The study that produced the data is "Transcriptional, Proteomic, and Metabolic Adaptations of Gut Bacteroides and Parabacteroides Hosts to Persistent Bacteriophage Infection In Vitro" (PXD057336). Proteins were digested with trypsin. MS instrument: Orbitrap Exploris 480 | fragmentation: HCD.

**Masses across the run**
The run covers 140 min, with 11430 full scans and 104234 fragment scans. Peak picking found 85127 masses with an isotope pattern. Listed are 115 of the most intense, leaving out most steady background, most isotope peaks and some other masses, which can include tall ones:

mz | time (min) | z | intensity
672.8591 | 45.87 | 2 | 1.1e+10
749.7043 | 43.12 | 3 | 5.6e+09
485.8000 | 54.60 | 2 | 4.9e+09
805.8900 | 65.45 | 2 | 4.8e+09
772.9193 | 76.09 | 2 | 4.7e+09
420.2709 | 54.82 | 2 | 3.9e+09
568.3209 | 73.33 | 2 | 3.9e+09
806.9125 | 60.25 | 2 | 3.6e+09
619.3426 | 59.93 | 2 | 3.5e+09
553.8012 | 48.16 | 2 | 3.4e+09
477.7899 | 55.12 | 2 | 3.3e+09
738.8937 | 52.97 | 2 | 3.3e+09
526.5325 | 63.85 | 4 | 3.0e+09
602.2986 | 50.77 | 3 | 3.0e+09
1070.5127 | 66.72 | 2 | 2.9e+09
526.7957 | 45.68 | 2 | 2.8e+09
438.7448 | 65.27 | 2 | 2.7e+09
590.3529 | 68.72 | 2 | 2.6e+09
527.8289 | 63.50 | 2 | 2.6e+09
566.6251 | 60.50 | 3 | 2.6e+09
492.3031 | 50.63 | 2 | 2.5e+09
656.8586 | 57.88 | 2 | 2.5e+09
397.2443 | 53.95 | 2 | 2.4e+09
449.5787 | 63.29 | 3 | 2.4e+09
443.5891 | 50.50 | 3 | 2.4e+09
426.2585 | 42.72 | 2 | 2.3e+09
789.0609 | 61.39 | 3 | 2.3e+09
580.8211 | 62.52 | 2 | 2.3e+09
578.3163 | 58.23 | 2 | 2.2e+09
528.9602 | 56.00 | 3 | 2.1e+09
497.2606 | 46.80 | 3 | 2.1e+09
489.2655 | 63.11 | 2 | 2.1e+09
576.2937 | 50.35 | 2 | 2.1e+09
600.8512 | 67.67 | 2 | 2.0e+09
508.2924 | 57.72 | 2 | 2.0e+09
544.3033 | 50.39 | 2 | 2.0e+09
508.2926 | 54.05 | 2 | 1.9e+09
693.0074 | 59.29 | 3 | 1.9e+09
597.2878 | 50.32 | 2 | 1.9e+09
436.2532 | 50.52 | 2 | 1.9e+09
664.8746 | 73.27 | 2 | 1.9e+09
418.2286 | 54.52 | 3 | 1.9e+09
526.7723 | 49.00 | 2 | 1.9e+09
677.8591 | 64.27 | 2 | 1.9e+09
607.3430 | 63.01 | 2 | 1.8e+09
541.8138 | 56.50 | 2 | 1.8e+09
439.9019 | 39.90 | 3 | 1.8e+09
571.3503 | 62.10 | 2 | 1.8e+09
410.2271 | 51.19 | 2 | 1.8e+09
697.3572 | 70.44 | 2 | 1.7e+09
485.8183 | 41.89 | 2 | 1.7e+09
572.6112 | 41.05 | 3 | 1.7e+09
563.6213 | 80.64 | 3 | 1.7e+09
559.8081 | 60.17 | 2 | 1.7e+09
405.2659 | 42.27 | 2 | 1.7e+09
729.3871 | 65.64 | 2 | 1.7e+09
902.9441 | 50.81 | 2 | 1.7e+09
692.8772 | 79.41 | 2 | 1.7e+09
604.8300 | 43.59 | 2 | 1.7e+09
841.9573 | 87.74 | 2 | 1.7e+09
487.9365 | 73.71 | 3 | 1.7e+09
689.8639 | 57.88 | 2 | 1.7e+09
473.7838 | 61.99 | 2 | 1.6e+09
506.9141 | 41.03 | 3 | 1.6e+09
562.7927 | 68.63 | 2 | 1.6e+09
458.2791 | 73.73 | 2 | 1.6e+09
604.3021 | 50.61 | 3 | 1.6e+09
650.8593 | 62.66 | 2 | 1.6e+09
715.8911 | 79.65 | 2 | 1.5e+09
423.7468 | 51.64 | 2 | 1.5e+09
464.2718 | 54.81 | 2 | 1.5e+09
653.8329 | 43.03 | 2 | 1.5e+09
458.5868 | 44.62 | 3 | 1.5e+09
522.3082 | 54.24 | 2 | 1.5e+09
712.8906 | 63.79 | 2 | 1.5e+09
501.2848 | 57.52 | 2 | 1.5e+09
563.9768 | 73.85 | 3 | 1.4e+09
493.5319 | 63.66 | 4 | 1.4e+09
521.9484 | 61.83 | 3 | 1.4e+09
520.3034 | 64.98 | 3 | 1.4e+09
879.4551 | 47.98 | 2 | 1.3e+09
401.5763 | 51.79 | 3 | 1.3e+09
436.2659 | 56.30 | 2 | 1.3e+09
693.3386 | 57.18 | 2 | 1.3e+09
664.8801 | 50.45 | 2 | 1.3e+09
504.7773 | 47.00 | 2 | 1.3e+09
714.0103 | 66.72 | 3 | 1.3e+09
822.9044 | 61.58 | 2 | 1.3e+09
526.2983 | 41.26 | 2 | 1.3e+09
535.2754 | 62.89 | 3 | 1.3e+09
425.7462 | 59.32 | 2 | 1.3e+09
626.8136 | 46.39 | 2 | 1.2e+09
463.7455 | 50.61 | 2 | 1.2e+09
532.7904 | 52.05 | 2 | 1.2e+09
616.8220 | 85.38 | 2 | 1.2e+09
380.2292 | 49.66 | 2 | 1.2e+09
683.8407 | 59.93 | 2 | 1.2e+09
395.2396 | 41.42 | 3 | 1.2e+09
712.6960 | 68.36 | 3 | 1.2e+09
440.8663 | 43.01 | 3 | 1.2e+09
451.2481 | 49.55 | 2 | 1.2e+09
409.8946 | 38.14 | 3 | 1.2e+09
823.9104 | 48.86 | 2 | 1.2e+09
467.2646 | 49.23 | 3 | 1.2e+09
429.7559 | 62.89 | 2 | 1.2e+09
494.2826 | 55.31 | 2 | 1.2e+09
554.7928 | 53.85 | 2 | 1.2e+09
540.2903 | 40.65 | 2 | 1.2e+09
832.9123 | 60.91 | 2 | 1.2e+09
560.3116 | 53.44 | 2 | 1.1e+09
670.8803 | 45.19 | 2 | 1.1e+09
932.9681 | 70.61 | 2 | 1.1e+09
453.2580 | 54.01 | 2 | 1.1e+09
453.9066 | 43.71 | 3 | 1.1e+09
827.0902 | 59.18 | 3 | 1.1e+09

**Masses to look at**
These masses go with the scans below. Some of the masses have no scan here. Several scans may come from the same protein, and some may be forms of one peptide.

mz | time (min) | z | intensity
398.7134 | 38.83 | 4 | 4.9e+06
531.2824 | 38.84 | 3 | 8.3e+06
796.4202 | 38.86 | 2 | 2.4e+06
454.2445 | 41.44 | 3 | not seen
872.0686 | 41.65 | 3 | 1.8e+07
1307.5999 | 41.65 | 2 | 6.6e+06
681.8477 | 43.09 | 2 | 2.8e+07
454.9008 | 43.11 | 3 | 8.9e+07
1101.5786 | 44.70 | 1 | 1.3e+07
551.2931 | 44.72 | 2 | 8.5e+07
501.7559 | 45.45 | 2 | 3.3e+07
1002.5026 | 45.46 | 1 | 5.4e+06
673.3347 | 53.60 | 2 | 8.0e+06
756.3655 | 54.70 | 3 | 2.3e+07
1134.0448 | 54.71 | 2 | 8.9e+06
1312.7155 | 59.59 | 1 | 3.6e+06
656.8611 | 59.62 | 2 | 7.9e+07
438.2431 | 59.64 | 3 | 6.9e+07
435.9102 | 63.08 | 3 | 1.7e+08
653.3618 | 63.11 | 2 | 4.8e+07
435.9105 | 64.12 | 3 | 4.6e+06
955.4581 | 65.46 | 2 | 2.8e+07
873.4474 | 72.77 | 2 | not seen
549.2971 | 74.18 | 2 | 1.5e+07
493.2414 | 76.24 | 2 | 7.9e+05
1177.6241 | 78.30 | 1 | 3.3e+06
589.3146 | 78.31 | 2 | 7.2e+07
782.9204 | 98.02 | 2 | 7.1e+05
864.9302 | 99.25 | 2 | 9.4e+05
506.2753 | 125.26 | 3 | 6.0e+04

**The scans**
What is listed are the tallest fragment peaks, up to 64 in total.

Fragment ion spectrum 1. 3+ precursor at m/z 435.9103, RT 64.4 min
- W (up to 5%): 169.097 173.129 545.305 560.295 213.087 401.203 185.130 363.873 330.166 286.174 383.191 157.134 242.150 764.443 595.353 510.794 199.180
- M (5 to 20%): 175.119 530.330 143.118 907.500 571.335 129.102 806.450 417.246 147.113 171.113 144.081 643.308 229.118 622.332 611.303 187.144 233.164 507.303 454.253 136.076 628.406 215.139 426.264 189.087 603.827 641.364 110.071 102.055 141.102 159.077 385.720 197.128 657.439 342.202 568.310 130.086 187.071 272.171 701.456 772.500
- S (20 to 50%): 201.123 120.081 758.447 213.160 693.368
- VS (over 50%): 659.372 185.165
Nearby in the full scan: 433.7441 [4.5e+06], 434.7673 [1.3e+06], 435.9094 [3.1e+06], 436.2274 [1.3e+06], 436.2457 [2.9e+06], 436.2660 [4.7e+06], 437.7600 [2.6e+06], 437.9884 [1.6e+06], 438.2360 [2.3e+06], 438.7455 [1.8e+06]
Peptide call: VADITLADFGRK (99%)
Ion assignments: y1 (147.11), y4 (507.30), y5 (622.33), y6 (693.37), y7 (806.45), y8 (907.50), y8(2+) (454.25), y9(2+) (510.79), y10(2+) (568.31), y11(2+) (603.83), b2 (171.11), y1-H2O (129.10), y1-NH3 (130.09), a2 (143.12), internal-TLA (286.17), internal-DIT (330.17), internal-ADIT (401.20), imm. F (120.08)
Probably mixed in: LVEIIER (2+, m/z 436.27): y1 (175.12), b2 (213.16), b3 (342.20), y3 (417.25), y4 (530.33), y5 (659.37)

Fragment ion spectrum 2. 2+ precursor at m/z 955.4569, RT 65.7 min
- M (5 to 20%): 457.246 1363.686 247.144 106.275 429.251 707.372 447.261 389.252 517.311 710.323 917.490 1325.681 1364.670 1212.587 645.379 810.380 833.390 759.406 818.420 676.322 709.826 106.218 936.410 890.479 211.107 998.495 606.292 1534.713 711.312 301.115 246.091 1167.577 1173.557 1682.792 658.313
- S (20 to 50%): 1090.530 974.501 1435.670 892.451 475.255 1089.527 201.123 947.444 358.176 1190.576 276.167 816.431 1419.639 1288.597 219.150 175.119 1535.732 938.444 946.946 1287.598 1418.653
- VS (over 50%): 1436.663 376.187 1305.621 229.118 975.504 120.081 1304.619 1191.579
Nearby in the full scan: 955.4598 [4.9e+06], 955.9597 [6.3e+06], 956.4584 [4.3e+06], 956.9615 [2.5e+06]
Peptide call: EVFVMNTDGTGNQQITR (99%)
Ion assignments: y1 (175.12), y2 (276.17), y3 (389.25), y4 (517.31), y6 (759.41), y7 (816.43), y9 (974.50), y10 (1089.53), y11 (1190.58), y12 (1304.62), y13 (1435.67), b2 (229.12), b3 (376.19), b4 (475.26), b5 (606.29), b8 (936.41), y11-NH3 (1173.56), y12-NH3 (1287.60), y13-NH3(2+) (709.83), b2-H2O (211.11), b3-H2O (358.18), b4-H2O (457.25), a2 (201.12), a4 (447.26), precursor-NH3(2+) (946.95), internal-VF-CO (219.15), internal-MN (246.09), internal-VF (247.14), imm. F (120.08), y13-NH3(2+) M+1 (710.32), precursor-NH3(2+) M+1 (947.44), y10 M+1 (1090.53), y12-NH3 M+1 (1288.60)

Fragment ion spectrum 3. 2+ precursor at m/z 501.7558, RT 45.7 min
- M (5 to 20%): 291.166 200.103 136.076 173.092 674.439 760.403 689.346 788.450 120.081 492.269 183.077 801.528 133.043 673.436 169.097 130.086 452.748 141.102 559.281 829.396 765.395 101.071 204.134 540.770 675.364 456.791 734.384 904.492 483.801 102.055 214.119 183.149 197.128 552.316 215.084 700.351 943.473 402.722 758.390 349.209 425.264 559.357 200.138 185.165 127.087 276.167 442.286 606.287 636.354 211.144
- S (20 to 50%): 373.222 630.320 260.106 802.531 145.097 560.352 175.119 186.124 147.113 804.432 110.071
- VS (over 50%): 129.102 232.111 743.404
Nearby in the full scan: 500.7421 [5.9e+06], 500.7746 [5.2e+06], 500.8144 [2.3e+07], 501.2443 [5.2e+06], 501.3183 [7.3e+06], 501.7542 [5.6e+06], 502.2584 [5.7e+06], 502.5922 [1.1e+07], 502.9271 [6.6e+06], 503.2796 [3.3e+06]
Peptide call: C[Carbamidomethyl]VLAADPTR (99%)
Ion assignments: y1 (175.12), y2 (276.17), y3 (373.22), y5 (559.28), y6 (630.32), y7 (743.40), b2 (260.11), a1 (133.04), a2 (232.11)

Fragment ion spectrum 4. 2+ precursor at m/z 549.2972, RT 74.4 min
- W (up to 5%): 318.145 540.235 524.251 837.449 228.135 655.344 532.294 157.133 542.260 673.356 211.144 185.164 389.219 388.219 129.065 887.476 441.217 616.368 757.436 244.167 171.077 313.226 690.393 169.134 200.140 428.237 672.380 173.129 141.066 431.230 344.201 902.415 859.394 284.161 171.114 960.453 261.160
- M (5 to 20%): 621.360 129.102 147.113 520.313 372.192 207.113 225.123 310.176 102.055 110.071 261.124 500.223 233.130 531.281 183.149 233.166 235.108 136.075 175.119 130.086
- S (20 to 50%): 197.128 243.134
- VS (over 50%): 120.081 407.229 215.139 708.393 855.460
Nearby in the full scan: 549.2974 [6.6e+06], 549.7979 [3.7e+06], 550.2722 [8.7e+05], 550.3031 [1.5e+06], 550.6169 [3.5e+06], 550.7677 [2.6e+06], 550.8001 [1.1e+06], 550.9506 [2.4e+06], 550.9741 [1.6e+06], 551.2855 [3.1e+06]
Peptide call: ELFSTLPYK (99%)
Ion assignments: y1 (147.11), y2 (310.18), y3 (407.23), y4 (520.31), y5 (621.36), y6 (708.39), y7 (855.46), y7(2+) (428.24), b2 (243.13), y1-H2O (129.10), y1-NH3 (130.09), y3-H2O (389.22), y7-H2O (837.45), b2-H2O (225.12), b3-H2O (372.19), b6-H2O (673.36), a1 (102.06), a2 (215.14), internal-LP-CO (183.15), internal-FS-CO (207.11), internal-LP (211.14), internal-PY-CO (233.13), internal-LF-CO (233.17), internal-FS (235.11), internal-PY (261.12), internal-LF (261.16), imm. F (120.08), imm. Y (136.08)

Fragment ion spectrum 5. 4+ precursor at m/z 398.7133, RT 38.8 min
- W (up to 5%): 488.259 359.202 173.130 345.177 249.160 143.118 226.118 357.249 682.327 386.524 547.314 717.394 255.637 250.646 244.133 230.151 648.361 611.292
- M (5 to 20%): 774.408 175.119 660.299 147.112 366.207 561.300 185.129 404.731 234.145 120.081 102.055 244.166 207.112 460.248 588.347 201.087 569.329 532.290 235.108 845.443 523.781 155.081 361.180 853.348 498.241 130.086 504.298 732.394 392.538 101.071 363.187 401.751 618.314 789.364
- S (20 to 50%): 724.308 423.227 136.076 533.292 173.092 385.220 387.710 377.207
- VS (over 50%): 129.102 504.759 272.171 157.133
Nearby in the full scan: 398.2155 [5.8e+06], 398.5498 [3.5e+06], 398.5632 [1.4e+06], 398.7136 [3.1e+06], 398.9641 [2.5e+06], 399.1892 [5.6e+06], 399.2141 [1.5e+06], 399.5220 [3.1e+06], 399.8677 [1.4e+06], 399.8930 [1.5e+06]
Peptide call: TKQSTADKYPDLPK (90%)
Ion assignments: y1 (147.11), y2 (244.17), y3 (357.25), y5 (569.33), y6 (732.39), y8(2+) (488.26), y9(2+) (523.78), b2 (230.15), y1-H2O (129.10), y1-NH3 (130.09), imm. Q (101.07), imm. Y (136.08)
Probably mixed in: ALYAGEKVADR (3+, m/z 398.22): y1 (175.12), b2 (185.13), y4 (460.25), y5 (588.35), y6 (717.39), y7 (774.41), y8 (845.44)

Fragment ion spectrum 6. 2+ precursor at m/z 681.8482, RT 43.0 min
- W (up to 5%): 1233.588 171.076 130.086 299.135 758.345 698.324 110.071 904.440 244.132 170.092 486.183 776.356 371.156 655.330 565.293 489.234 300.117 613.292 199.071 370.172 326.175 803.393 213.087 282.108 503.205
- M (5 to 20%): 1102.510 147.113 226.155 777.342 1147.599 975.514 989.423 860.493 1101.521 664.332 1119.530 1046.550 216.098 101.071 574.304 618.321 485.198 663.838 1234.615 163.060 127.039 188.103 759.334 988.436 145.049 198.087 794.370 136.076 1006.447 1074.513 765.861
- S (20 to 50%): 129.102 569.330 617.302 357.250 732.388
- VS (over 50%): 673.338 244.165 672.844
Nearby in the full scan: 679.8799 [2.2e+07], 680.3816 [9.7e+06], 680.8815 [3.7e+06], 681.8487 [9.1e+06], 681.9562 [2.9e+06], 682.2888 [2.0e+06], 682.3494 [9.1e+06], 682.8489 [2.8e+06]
Compared with scan 5, the neutral mass is about 229.14 Da lighter. Shared peaks include that scan's y1, y2, y3, y5 and y6.
Peptide call: QSTADKYPDLPK (99%)
Ion assignments: y1 (147.11), y2 (244.17), y3 (357.25), y5 (569.33), y6 (732.39), y7 (860.49), y8 (975.51), y9 (1046.55), y10 (1147.60), y10(2+) (574.30), b2 (216.10), b5 (503.21), b7 (794.37), b9 (1006.45), b10 (1119.53), y1-H2O (129.10), y1-NH3 (130.09), y2-H2O (226.16), y10-H2O(2+) (565.29), b2-H2O (198.09), b2-NH3 (199.07), b3-H2O (299.14), b3-NH3 (300.12), b4-H2O (370.17), b4-NH3 (371.16), b5-H2O (485.20), b5-NH3 (486.18), b6-H2O (613.29), b7-H2O (776.36), b7-NH3 (777.34), b9-H2O (988.44), b9-NH3 (989.42), b10-H2O (1101.52), b10-NH3 (1102.51), a1 (101.07), a2 (188.10), precursor-H2O(2+) (672.84), precursor-NH3(2+) (673.34), internal-PD (213.09), internal-YPDL (489.23), imm. Y (136.08)

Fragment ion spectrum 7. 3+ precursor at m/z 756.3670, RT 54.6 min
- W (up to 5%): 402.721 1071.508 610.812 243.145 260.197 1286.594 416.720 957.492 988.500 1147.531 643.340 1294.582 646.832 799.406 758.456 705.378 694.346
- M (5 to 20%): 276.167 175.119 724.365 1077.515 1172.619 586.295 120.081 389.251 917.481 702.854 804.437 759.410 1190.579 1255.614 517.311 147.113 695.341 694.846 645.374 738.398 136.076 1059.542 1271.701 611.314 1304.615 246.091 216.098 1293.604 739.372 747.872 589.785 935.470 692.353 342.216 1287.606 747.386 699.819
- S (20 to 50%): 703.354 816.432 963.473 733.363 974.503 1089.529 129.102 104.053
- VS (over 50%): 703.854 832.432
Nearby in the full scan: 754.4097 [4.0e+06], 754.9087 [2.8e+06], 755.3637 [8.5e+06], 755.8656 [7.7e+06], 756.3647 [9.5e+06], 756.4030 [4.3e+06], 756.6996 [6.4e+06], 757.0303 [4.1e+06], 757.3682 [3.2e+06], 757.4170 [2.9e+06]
Against scan 2, this peptide measures about 357.18 Da heavier. Recurring here: that scan's y3, y4, y6, y7, y9, y10, y11 and y12. Moved by the same mass: that scan's b2 to 586.30 (b5 here), b3 to 733.36 (b6 here), b4 to 832.43 (b7 here), b5 to 963.47 (b8 here).
Peptide call: SNREVFVMNTDGTGNQQITR (99%)
Ion assignments: y1 (175.12), y2 (276.17), y3 (389.25), y4 (517.31), y5 (645.37), y6 (759.41), y7 (816.43), y8 (917.48), y9 (974.50), y10 (1089.53), y11 (1190.58), y12 (1304.62), b5 (586.30), b6 (733.36), b7 (832.43), b7(2+) (416.72), b8 (963.47), b9 (1077.52), b10(2+) (589.79), y7-NH3 (799.41), a7 (804.44), internal-NT (216.10), internal-MN (246.09), imm. M (104.05), imm. F (120.08)

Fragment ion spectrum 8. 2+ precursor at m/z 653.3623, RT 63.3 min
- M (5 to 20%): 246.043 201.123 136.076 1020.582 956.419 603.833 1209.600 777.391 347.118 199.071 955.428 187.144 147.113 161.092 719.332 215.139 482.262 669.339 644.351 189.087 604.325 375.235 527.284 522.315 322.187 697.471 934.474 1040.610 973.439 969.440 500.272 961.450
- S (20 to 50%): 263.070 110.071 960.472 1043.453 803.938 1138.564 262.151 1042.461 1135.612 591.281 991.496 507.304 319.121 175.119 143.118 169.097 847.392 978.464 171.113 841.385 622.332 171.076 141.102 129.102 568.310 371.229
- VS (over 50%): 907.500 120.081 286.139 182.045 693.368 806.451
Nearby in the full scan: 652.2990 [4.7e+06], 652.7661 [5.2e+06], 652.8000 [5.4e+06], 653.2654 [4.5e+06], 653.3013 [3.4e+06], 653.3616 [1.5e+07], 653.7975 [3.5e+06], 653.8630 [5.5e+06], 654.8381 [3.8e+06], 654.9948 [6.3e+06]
The same neutral mass as scan 1, in a different charge state. Recurring here: that scan's y1, y4, y5, y6, y7, y8, y10(2+) and y11(2+).
Peptide call: VADITLADFGRK (99%)
Ion assignments: y1 (147.11), y4 (507.30), y5 (622.33), y6 (693.37), y7 (806.45), y8 (907.50), y9 (1020.58), y10 (1135.61), y10(2+) (568.31), y11(2+) (603.83), b2 (171.11), b3 (286.14), b5 (500.27), y1-H2O (129.10), y5-H2O (604.33), b5-H2O (482.26), a2 (143.12), precursor-H2O(2+) (644.35), imm. F (120.08)
Probably mixed in: DM[Oxidation]SNGDM[Oxidation]FLSR (2+, m/z 652.77): y1 (175.12), y2 (262.15), b2 (263.07), y3 (375.24), y5 (669.34), y7 (841.39), y8 (955.43), y9 (1042.46)

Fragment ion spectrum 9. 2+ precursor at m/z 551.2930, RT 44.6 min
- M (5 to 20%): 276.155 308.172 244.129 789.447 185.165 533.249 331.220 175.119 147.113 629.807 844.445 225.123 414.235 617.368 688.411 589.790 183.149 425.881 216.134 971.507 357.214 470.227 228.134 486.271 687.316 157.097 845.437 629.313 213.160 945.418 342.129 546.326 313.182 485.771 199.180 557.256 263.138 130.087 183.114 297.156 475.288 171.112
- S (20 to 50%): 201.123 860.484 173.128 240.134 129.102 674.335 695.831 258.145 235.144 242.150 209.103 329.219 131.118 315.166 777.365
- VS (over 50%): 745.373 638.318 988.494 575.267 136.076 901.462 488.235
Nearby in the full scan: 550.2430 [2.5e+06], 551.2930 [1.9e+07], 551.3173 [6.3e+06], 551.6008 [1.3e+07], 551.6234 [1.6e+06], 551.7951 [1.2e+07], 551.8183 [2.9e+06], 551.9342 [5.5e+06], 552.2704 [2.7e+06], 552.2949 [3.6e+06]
Peptide call: ISGVAVSPDEK (99%)
Ion assignments: y1 (147.11), y2 (276.16), y4 (488.24), y5 (575.27), y6 (674.34), y7 (745.37), y8 (844.45), y9 (901.46), y10 (988.49), b2 (201.12), b3 (258.15), b4 (357.21), y1-H2O (129.10), y1-NH3 (130.09), y4-H2O (470.23), y5-H2O (557.26), b2-H2O (183.11), b3-H2O (240.13), a2 (173.13), a4 (329.22), internal-GV (157.10), internal-VA (171.11), internal-GVA (228.13), internal-SGV (244.13), internal-SGVA (315.17), internal-PDE (342.13)

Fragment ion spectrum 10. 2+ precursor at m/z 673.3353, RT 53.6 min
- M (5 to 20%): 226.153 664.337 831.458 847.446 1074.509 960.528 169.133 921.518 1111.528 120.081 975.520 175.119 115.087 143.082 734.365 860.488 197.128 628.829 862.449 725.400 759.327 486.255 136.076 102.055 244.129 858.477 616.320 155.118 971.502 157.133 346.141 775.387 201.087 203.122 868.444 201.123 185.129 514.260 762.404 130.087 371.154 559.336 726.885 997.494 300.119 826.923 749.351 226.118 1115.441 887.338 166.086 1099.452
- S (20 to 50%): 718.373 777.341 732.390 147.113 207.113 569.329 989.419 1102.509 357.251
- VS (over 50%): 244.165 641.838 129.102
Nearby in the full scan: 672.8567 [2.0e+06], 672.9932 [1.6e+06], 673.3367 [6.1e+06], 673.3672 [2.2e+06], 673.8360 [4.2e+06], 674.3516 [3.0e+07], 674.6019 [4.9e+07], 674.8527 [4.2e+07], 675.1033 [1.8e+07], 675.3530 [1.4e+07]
Compared with scan 6, the neutral mass is about 17.03 Da lighter. Recurring here: that scan's y1, y2, y3, y5, y6, y7 and y8. Moved by the same mass: that scan's b7 to 777.34, b9 to 989.42, b10 to 1102.51.
Peptide call: [Gln->pyro-Glu]-QSTADKYPDLPK (99%)
Ion assignments: y1 (147.11), y2 (244.17), y3 (357.25), y5 (569.33), y6 (732.39), y7 (860.49), y8 (975.52), b3 (300.12), b4 (371.15), b7 (777.34), b9 (989.42), b10 (1102.51), y1-H2O (129.10), y1-NH3 (130.09), y2-H2O (226.15), b7-H2O (759.33), a7 (749.35), a10 (1074.51), imm. Y (136.08)

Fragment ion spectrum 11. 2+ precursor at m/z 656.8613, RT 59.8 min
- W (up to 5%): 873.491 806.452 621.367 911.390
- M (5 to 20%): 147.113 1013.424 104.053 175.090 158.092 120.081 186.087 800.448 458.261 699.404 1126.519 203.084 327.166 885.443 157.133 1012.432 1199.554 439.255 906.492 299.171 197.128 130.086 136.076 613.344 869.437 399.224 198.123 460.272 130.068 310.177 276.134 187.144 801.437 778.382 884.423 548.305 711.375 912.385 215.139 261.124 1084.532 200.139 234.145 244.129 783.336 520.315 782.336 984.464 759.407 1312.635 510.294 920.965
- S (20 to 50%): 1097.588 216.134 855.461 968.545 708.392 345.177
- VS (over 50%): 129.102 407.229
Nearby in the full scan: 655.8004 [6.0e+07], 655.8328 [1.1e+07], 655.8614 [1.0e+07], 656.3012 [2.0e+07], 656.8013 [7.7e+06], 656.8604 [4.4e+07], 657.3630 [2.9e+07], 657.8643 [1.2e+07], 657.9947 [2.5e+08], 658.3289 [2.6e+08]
Against scan 4, this peptide measures about 215.13 Da heavier. Shared peaks include that scan's y1, y2, y3, y4, y5, y6 and y7. Shifted by that mass: that scan's b2 to 458.26 (b4 here).
Peptide call: SKELFSTLPYK (99%)
Ion assignments: y1 (147.11), y2 (310.18), y3 (407.23), y4 (520.32), y5 (621.37), y6 (708.39), y7 (855.46), y8 (968.55), y9 (1097.59), y10(2+) (613.34), b2 (216.13), b3 (345.18), b4 (458.26), b8 (906.49), y1-H2O (129.10), y1-NH3 (130.09), b2-H2O (198.12), b3-H2O (327.17), internal-TL-CO (187.14), internal-TL-H2O (197.13), internal-TL (215.14), internal-PY (261.12), internal-STLP (399.22), imm. F (120.08), imm. Y (136.08)

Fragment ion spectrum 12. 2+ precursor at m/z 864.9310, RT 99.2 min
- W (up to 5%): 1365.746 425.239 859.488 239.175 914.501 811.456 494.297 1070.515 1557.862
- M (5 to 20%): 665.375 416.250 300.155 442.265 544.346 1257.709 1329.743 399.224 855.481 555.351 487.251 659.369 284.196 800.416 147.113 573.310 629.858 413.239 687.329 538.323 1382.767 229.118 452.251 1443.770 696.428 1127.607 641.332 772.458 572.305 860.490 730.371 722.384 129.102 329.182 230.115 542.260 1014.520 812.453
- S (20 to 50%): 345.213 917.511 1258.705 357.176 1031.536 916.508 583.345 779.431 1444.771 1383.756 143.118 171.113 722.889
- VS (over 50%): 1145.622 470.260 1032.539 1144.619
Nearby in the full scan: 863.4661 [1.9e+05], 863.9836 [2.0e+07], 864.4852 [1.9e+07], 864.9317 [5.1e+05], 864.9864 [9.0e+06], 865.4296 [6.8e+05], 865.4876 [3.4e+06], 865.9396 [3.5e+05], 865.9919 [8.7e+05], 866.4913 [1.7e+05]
Peptide call: [Gln->pyro-Glu]-QIAYTVAYYSVPENK (90%)
Ion assignments: y1 (147.11), y4 (487.25), y9 (1070.52), b7 (730.37), y1-H2O (129.10), y14-H2O(2+) (800.42), b5-H2O (542.26), b6-H2O (641.33)
Probably mixed in: GIIDAILDGSIDKAPTK (2+, m/z 863.98): b2 (171.11), b3 (284.20), y3 (345.21), b4 (399.22), y4 (416.25), b5 (470.26), y5 (544.35), b6 (583.35), y6 (659.37), b7 (696.43), y7 (772.46), b8 (811.46), y8 (859.49), y9 (916.51), y10 (1031.54), y11 (1144.62), y12 (1257.71), y14 (1443.77)

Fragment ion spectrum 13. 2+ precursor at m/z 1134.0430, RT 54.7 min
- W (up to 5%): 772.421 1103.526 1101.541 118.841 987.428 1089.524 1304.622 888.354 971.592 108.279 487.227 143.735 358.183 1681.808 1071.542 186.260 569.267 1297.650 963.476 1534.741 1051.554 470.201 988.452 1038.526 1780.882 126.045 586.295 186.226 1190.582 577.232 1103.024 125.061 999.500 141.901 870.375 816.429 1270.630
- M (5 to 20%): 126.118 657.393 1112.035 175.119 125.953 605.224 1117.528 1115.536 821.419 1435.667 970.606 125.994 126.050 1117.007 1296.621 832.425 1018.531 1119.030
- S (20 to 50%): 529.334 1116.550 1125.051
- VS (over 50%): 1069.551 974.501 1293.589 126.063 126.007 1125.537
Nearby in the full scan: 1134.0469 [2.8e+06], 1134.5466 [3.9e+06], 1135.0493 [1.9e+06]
Same neutral mass as scan 7, at another charge and at about the same time. Shared peaks include scan 7's b7, b8, y1, y7, y9, y10, y11 and y12.
Peptide call: SNREVFVMNTDGTGNQQITR (99%)
Ion assignments: y1 (175.12), y7 (816.43), y9 (974.50), y10 (1089.52), y11 (1190.58), y12 (1304.62), y13 (1435.67), y14 (1534.74), y15 (1681.81), y16 (1780.88), b3 (358.18), b4 (487.23), b5 (586.30), b7 (832.43), b8 (963.48), b11 (1293.59), b4-NH3 (470.20), b5-NH3 (569.27), precursor-H2O(2+) (1125.05), precursor-NH3(2+) (1125.54)

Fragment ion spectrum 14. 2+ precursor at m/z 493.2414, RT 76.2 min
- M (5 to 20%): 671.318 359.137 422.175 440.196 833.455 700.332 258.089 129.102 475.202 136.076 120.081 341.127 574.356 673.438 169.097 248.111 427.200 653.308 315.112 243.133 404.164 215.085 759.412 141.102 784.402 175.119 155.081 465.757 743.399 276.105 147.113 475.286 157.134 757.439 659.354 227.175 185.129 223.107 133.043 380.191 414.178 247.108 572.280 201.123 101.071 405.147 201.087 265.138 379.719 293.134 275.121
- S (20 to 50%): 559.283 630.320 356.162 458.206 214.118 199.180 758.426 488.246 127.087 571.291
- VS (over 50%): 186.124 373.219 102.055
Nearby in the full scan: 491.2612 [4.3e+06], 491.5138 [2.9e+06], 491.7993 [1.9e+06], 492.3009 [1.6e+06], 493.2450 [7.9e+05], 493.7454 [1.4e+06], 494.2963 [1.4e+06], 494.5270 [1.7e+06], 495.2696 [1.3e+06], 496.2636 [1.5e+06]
Relative to scan 3, the neutral mass is about 17.03 Da lighter. Recurring here: that scan's y1, y3, y5, y6 and y7.
Peptide call: C[Pyro-carbamidomethyl]VLAADPTR (75%)
Ion assignments: y1 (175.12), y3 (373.22), y4 (488.25), y5 (559.28), y6 (630.32), y7 (743.40), b3 (356.16), b4 (427.20), a2 (215.09)

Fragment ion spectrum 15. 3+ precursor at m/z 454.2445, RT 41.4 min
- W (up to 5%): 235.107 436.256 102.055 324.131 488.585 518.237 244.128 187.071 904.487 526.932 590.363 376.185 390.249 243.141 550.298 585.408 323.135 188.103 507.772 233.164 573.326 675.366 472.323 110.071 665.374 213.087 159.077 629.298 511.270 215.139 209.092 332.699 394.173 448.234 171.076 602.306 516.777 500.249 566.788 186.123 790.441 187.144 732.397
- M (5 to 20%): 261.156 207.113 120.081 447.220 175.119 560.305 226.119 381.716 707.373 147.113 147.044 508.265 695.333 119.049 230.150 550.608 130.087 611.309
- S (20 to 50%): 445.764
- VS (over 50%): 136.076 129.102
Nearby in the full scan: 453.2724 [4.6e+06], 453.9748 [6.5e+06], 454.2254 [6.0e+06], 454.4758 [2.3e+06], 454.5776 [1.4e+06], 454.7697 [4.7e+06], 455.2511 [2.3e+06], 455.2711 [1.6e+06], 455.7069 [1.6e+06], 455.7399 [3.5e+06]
Peptide call: NTLQNAESSLKR (85%)
Ion assignments: y1 (175.12), y5 (590.36), y7 (790.44), y8 (904.49), y9(2+) (516.78), y10(2+) (573.33), y9-H2O(2+) (507.77), y9-NH3(2+) (508.27), a2 (188.10), imm. E (102.06)
Probably mixed in: LETQTQVLADGGK (3+, m/z 453.91): y1 (147.11), y3 (261.16), y4 (376.19), y5 (447.22), y6 (560.31)

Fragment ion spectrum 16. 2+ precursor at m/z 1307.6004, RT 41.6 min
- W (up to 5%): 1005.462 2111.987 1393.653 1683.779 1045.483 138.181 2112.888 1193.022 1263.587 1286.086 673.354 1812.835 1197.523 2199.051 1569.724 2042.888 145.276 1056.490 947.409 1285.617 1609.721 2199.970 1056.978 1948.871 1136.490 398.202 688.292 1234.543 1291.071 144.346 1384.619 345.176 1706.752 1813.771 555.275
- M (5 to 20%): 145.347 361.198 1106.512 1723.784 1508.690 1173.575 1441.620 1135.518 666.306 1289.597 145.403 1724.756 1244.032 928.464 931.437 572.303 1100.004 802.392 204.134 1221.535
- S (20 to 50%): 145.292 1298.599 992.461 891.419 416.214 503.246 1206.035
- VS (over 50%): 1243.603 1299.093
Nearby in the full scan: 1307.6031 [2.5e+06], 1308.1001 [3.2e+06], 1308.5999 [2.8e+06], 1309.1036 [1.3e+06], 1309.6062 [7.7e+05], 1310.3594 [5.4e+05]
Peptide call: KTDNITEENKGYDTNPQYSPDGK (99%)
Ion assignments: y2 (204.13), y4 (416.21), y5 (503.25), y6 (666.31), y8 (891.42), y9 (1005.46), y10 (1106.51), y11 (1221.54), y12 (1384.62), y13 (1441.62), y14 (1569.72), y15 (1683.78), y16 (1812.84), y18 (2042.89), y20(2+) (1135.52), y21(2+) (1193.02), b3 (345.18), b5 (572.30), b6 (673.35), b7 (802.39), b8 (931.44), b9 (1045.48), b10 (1173.58), b12 (1393.65), b13 (1508.69), b14 (1609.72), b15 (1723.78), b17 (1948.87), b18 (2111.99), b18(2+) (1056.49), b19(2+) (1100.00), b21(2+) (1206.04), b22(2+) (1234.54), y4-H2O (398.20), b5-NH3 (555.28), b15-NH3 (1706.75), b21-NH3(2+) (1197.52), precursor-H2O(2+) (1298.60), precursor-NH3(2+) (1299.09), internal-PQYSPD (688.29)

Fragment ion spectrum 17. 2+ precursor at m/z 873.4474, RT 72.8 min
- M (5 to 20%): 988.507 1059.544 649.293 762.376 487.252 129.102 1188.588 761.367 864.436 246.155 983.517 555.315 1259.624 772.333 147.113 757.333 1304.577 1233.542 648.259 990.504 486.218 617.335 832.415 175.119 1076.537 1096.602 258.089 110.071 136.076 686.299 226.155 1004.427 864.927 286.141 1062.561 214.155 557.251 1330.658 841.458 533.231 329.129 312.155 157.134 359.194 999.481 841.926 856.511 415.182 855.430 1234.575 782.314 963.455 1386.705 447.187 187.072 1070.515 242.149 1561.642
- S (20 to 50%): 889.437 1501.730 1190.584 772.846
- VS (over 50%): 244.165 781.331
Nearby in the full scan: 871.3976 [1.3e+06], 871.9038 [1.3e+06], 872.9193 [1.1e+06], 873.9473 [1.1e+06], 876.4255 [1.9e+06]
Relative to scan 12, this peptide measures about 17.03 Da heavier. Recurring here: scan 12's y1, y4 and y9.
Peptide call: QIAYTVAYYSVPENK (90%)
Ion assignments: y1 (147.11), y4 (487.25), y8 (999.48), y9 (1070.52), b2 (242.15), b11 (1259.62), y1-H2O (129.10), a2 (214.16), precursor-H2O(2+) (864.44), precursor-NH3(2+) (864.93), imm. Y (136.08)
Probably mixed in: DAVEAAEAVGATQDELR (2+, m/z 872.92): y1 (175.12), b2 (187.07), b3 (286.14), b4 (415.18), b5 (486.22), b7 (686.30), b8 (757.33), y7 (832.42), y8 (889.44), y9 (988.51), y10 (1059.54), y11 (1188.59), y13 (1330.66)

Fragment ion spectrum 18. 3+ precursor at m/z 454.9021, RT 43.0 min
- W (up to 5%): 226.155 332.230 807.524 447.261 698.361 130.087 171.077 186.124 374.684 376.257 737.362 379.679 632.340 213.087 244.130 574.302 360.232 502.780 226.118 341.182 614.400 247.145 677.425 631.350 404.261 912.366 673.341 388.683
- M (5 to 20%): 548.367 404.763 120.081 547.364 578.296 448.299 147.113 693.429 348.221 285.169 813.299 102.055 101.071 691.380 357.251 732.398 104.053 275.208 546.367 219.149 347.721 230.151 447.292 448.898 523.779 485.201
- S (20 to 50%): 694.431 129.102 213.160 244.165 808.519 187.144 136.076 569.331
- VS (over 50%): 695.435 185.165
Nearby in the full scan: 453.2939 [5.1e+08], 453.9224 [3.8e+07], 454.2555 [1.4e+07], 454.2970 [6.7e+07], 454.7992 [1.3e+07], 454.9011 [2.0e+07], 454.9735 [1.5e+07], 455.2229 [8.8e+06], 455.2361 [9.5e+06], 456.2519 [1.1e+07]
Same neutral mass as scan 6, at another charge and at about the same time. The peaks in common include scan 6's y1, y2, y3, y5, y6 and y10(2+).
Peptide call: QSTADKYPDLPK (99%)
Ion assignments: y1 (147.11), y2 (244.17), y3 (357.25), y5 (569.33), y5(2+) (285.17), y6 (732.40), y9(2+) (523.78), y10(2+) (574.30), y1-H2O (129.10), y1-NH3 (130.09), y2-H2O (226.16), b5-H2O (485.20), b7-H2O(2+) (388.68), a1 (101.07), precursor-H2O(3+) (448.90), imm. Y (136.08)

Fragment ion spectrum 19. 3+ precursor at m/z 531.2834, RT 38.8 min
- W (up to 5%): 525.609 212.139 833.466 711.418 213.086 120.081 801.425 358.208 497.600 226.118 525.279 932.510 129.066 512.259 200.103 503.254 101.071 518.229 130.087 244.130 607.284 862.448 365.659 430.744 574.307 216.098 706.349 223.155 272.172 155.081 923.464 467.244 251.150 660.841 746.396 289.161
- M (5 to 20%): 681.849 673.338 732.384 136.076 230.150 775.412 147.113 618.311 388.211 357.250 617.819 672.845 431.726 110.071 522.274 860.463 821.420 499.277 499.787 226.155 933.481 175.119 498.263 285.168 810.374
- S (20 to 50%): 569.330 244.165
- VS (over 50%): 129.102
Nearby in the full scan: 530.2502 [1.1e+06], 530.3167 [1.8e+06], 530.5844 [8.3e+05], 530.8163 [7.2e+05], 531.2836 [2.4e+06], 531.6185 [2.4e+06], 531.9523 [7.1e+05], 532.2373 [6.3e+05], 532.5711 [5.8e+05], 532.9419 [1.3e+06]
Same neutral mass as scan 5, in a different charge state and at about the same time. The peaks in common include that scan's b2, y1, y2, y3 and y5.
Peptide call: TKQSTADKYPDLPK (99%)
Ion assignments: y1 (147.11), y2 (244.17), y3 (357.25), y5 (569.33), y5(2+) (285.17), y7(2+) (430.74), y10(2+) (574.31), y11(2+) (617.82), y12(2+) (681.85), y13(3+) (497.60), b2 (230.15), b3 (358.21), b9(2+) (512.26), y1-H2O (129.10), y1-NH3 (130.09), y2-H2O (226.16), y12-H2O(2+) (672.85), y12-NH3(2+) (673.34), b2-H2O (212.14), b9-H2O(2+) (503.25), precursor-H2O(3+) (525.28), precursor-NH3(3+) (525.61), internal-PD (213.09), internal-QS (216.10), internal-DK (244.13), imm. Q (101.07), imm. Y (136.08)

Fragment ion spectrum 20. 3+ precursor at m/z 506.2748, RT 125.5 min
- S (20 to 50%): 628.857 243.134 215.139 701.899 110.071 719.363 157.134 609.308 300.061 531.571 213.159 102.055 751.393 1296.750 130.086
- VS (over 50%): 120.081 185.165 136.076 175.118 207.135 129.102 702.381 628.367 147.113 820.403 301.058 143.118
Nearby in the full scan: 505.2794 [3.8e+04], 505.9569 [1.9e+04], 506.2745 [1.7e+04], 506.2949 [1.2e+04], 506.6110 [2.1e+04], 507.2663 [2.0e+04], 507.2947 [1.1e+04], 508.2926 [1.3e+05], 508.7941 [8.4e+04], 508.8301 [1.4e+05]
Peptide call: unassigned

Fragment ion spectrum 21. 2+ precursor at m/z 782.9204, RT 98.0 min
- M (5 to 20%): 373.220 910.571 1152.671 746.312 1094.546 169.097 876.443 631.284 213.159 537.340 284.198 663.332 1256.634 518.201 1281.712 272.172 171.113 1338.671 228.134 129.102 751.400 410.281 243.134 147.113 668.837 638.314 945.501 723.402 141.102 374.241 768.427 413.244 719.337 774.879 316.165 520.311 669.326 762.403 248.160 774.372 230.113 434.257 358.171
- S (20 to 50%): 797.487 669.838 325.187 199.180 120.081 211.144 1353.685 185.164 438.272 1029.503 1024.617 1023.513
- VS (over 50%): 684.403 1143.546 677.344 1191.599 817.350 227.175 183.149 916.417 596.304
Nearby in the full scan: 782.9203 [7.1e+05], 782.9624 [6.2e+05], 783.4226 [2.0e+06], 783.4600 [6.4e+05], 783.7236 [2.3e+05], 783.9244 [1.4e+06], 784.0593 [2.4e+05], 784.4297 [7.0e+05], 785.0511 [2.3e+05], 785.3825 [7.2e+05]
Peptide call: LLFPAFNVNDSVTK (99%)
Ion assignments: y1 (147.11), y2 (248.16), y4 (434.26), y6 (663.33), y7 (762.40), y8 (876.44), y9 (1023.51), y10 (1094.55), y11 (1191.60), y11(2+) (596.30), y12 (1338.67), y12(2+) (669.84), b2 (227.18), b3 (374.24), y1-H2O (129.10), a2 (199.18), internal-FPA (316.17), imm. F (120.08)
Probably mixed in: GLLEQNLLPTITPR (2+, m/z 782.96): b2 (171.11), y2 (272.17), b3 (284.20), y3 (373.22), y6 (684.40), b7 (768.43), y7 (797.49), y8 (910.57), y9 (1024.62), y10 (1152.67), y11 (1281.71)

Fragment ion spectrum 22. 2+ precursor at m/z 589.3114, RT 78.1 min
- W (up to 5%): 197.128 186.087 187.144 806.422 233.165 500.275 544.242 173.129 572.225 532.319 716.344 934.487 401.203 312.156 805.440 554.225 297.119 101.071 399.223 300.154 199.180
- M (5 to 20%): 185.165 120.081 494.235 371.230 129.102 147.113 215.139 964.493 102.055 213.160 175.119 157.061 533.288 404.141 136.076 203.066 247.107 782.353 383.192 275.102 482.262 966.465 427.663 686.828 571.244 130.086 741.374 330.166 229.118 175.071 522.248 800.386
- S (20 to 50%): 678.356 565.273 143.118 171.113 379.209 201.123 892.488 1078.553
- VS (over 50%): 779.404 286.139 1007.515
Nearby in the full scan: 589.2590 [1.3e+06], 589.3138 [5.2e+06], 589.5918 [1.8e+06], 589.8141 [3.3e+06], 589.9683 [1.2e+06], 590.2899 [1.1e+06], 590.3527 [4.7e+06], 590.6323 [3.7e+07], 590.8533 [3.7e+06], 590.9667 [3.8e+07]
Compared with scan 1, the neutral mass is about 128.10 Da lighter. Shared peaks include that scan's b2. Moved by the same mass: scan 1's y4 to 379.21 (y3 here), y5 to 494.24 (y4 here), y6 to 565.27 (y5 here), y7 to 678.36 (y6 here), y8 to 779.40 (y7 here).
Peptide call: VADITLADFGR (90%)
Ion assignments: y1 (175.12), y3 (379.21), y4 (494.24), y5 (565.27), y6 (678.36), y7 (779.40), y8 (892.49), y9 (1007.52), y10 (1078.55), b2 (171.11), b3 (286.14), b4 (399.22), b5 (500.28), b5-H2O (482.26), a2 (143.12), a4 (371.23), internal-IT-CO (187.14), internal-IT-H2O (197.13), internal-DI-CO (201.12), internal-IT (215.14), internal-DI (229.12), internal-ADI (300.15), internal-DIT-H2O (312.16), internal-DIT (330.17), internal-ADIT (401.20), imm. F (120.08)

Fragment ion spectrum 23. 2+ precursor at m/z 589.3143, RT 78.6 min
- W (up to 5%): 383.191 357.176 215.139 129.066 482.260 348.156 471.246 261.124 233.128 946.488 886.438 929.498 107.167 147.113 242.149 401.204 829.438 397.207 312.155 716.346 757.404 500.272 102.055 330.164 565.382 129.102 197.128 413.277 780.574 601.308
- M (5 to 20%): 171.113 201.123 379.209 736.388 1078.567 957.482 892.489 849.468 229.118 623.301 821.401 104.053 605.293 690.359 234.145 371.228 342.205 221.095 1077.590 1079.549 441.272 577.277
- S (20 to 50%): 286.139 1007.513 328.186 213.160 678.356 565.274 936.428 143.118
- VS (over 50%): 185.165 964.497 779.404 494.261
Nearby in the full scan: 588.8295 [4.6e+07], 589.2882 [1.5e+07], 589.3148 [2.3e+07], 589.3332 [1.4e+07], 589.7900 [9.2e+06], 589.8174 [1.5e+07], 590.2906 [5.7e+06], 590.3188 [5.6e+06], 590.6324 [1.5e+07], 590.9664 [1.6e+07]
The same precursor as scan 22 and at about the same time. Shared peaks include that scan's b3, b5, y3, y5, y6, y7, y8 and y9.
Peptide call: VADITLADFGR (99%)
Ion assignments: y3 (379.21), y5 (565.27), y6 (678.36), y7 (779.40), y8 (892.49), y9 (1007.51), b2 (171.11), b3 (286.14), b5 (500.27), b9 (946.49), b5-H2O (482.26), a2 (143.12), internal-DIT-H2O (312.16), internal-DIT (330.16), internal-ADIT (401.20)
Probably mixed in: VIDLLEPYSK (2+, m/z 588.83): y1 (147.11), b2 (213.16), y2 (234.15), b3 (328.19), y3 (397.21), b4 (441.27), y4 (494.26), y5 (623.30), y6 (736.39), y7 (849.47), y8 (964.50), y9 (1077.59)

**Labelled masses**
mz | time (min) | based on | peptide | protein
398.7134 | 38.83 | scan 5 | TKQSTADKYPDLPK | Dipeptidyl-peptidase 5 (A0A3E4KRT0)
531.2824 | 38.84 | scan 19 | TKQSTADKYPDLPK | Dipeptidyl-peptidase 5 (A0A3E4KRT0)
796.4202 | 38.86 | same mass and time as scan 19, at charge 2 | TKQSTADKYPDLPK | Dipeptidyl-peptidase 5 (A0A3E4KRT0)
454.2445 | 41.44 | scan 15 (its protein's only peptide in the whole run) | NTLQNAESSLKR | Outer membrane efflux protein (A0A139LT30) (rests on one peptide)
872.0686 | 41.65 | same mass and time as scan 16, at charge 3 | KTDNITEENKGYDTNPQYSPDGK | Dipeptidyl-peptidase 5 (A0A3E4KRT0)
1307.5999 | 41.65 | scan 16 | KTDNITEENKGYDTNPQYSPDGK | Dipeptidyl-peptidase 5 (A0A3E4KRT0)
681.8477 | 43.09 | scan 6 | QSTADKYPDLPK | Dipeptidyl-peptidase 5 (A0A3E4KRT0)
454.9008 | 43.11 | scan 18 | QSTADKYPDLPK | Dipeptidyl-peptidase 5 (A0A3E4KRT0)
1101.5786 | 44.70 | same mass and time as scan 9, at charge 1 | ISGVAVSPDEK | Dipeptidyl-peptidase 5 (A0A3E4KRT0)
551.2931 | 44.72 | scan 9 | ISGVAVSPDEK | Dipeptidyl-peptidase 5 (A0A3E4KRT0)
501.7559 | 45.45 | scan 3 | C[Carbamidomethyl]VLAADPTR | a variant or close relative of ahcY
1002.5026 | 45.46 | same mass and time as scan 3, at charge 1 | C[Carbamidomethyl]VLAADPTR | a variant or close relative of ahcY
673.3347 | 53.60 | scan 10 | [Gln->pyro-Glu]-QSTADKYPDLPK | Dipeptidyl-peptidase 5 (A0A3E4KRT0)
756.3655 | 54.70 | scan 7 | SNREVFVMNTDGTGNQQITR | Dipeptidyl-peptidase 5 (A0A3E4KRT0)
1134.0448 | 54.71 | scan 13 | SNREVFVMNTDGTGNQQITR | Dipeptidyl-peptidase 5 (A0A3E4KRT0)
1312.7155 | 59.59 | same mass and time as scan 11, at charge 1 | SKELFSTLPYK | a variant or close relative of ahcY
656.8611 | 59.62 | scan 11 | SKELFSTLPYK | a variant or close relative of ahcY
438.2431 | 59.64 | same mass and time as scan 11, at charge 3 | SKELFSTLPYK | a variant or close relative of ahcY
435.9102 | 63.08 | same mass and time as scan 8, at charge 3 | VADITLADFGRK | ahcY
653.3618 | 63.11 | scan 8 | VADITLADFGRK | ahcY
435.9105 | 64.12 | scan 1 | VADITLADFGRK | ahcY
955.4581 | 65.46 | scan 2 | EVFVMNTDGTGNQQITR | Dipeptidyl-peptidase 5 (A0A3E4KRT0)
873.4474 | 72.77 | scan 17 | QIAYTVAYYSVPENK | Dipeptidyl-peptidase 5 (A0A3E4KRT0)
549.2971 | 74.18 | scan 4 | ELFSTLPYK | ahcY
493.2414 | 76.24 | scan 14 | C[Pyro-carbamidomethyl]VLAADPTR (uncertain) | a variant or close relative of ahcY, if the peptide is right
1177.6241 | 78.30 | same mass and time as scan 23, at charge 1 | VADITLADFGR | ahcY
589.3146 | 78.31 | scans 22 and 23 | VADITLADFGR | ahcY
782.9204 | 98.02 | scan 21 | LLFPAFNVNDSVTK | ahcY
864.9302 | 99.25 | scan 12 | [Gln->pyro-Glu]-QIAYTVAYYSVPENK | Dipeptidyl-peptidase 5 (A0A3E4KRT0)
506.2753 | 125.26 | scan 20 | unlabelled | -

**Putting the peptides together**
- Scans 1, 3, 4, 8, 11, 21, 22 and 23: 6 peptides of Adenosylhomocysteinase (ahcY, Q8A407, Bacteroides thetaiotaomicron) or of its close relatives. Scan 14 may belong here too.
- Scans 2, 5, 6, 7, 9, 10, 12, 13, 16, 17, 18 and 19: 7 peptides of Dipeptidyl-peptidase 5 (DWX27_00875, A0A3E4KRT0, Bacteroides intestinalis). These scans cover residues 55-100, 169-182 and 279-301 of its 702 residues.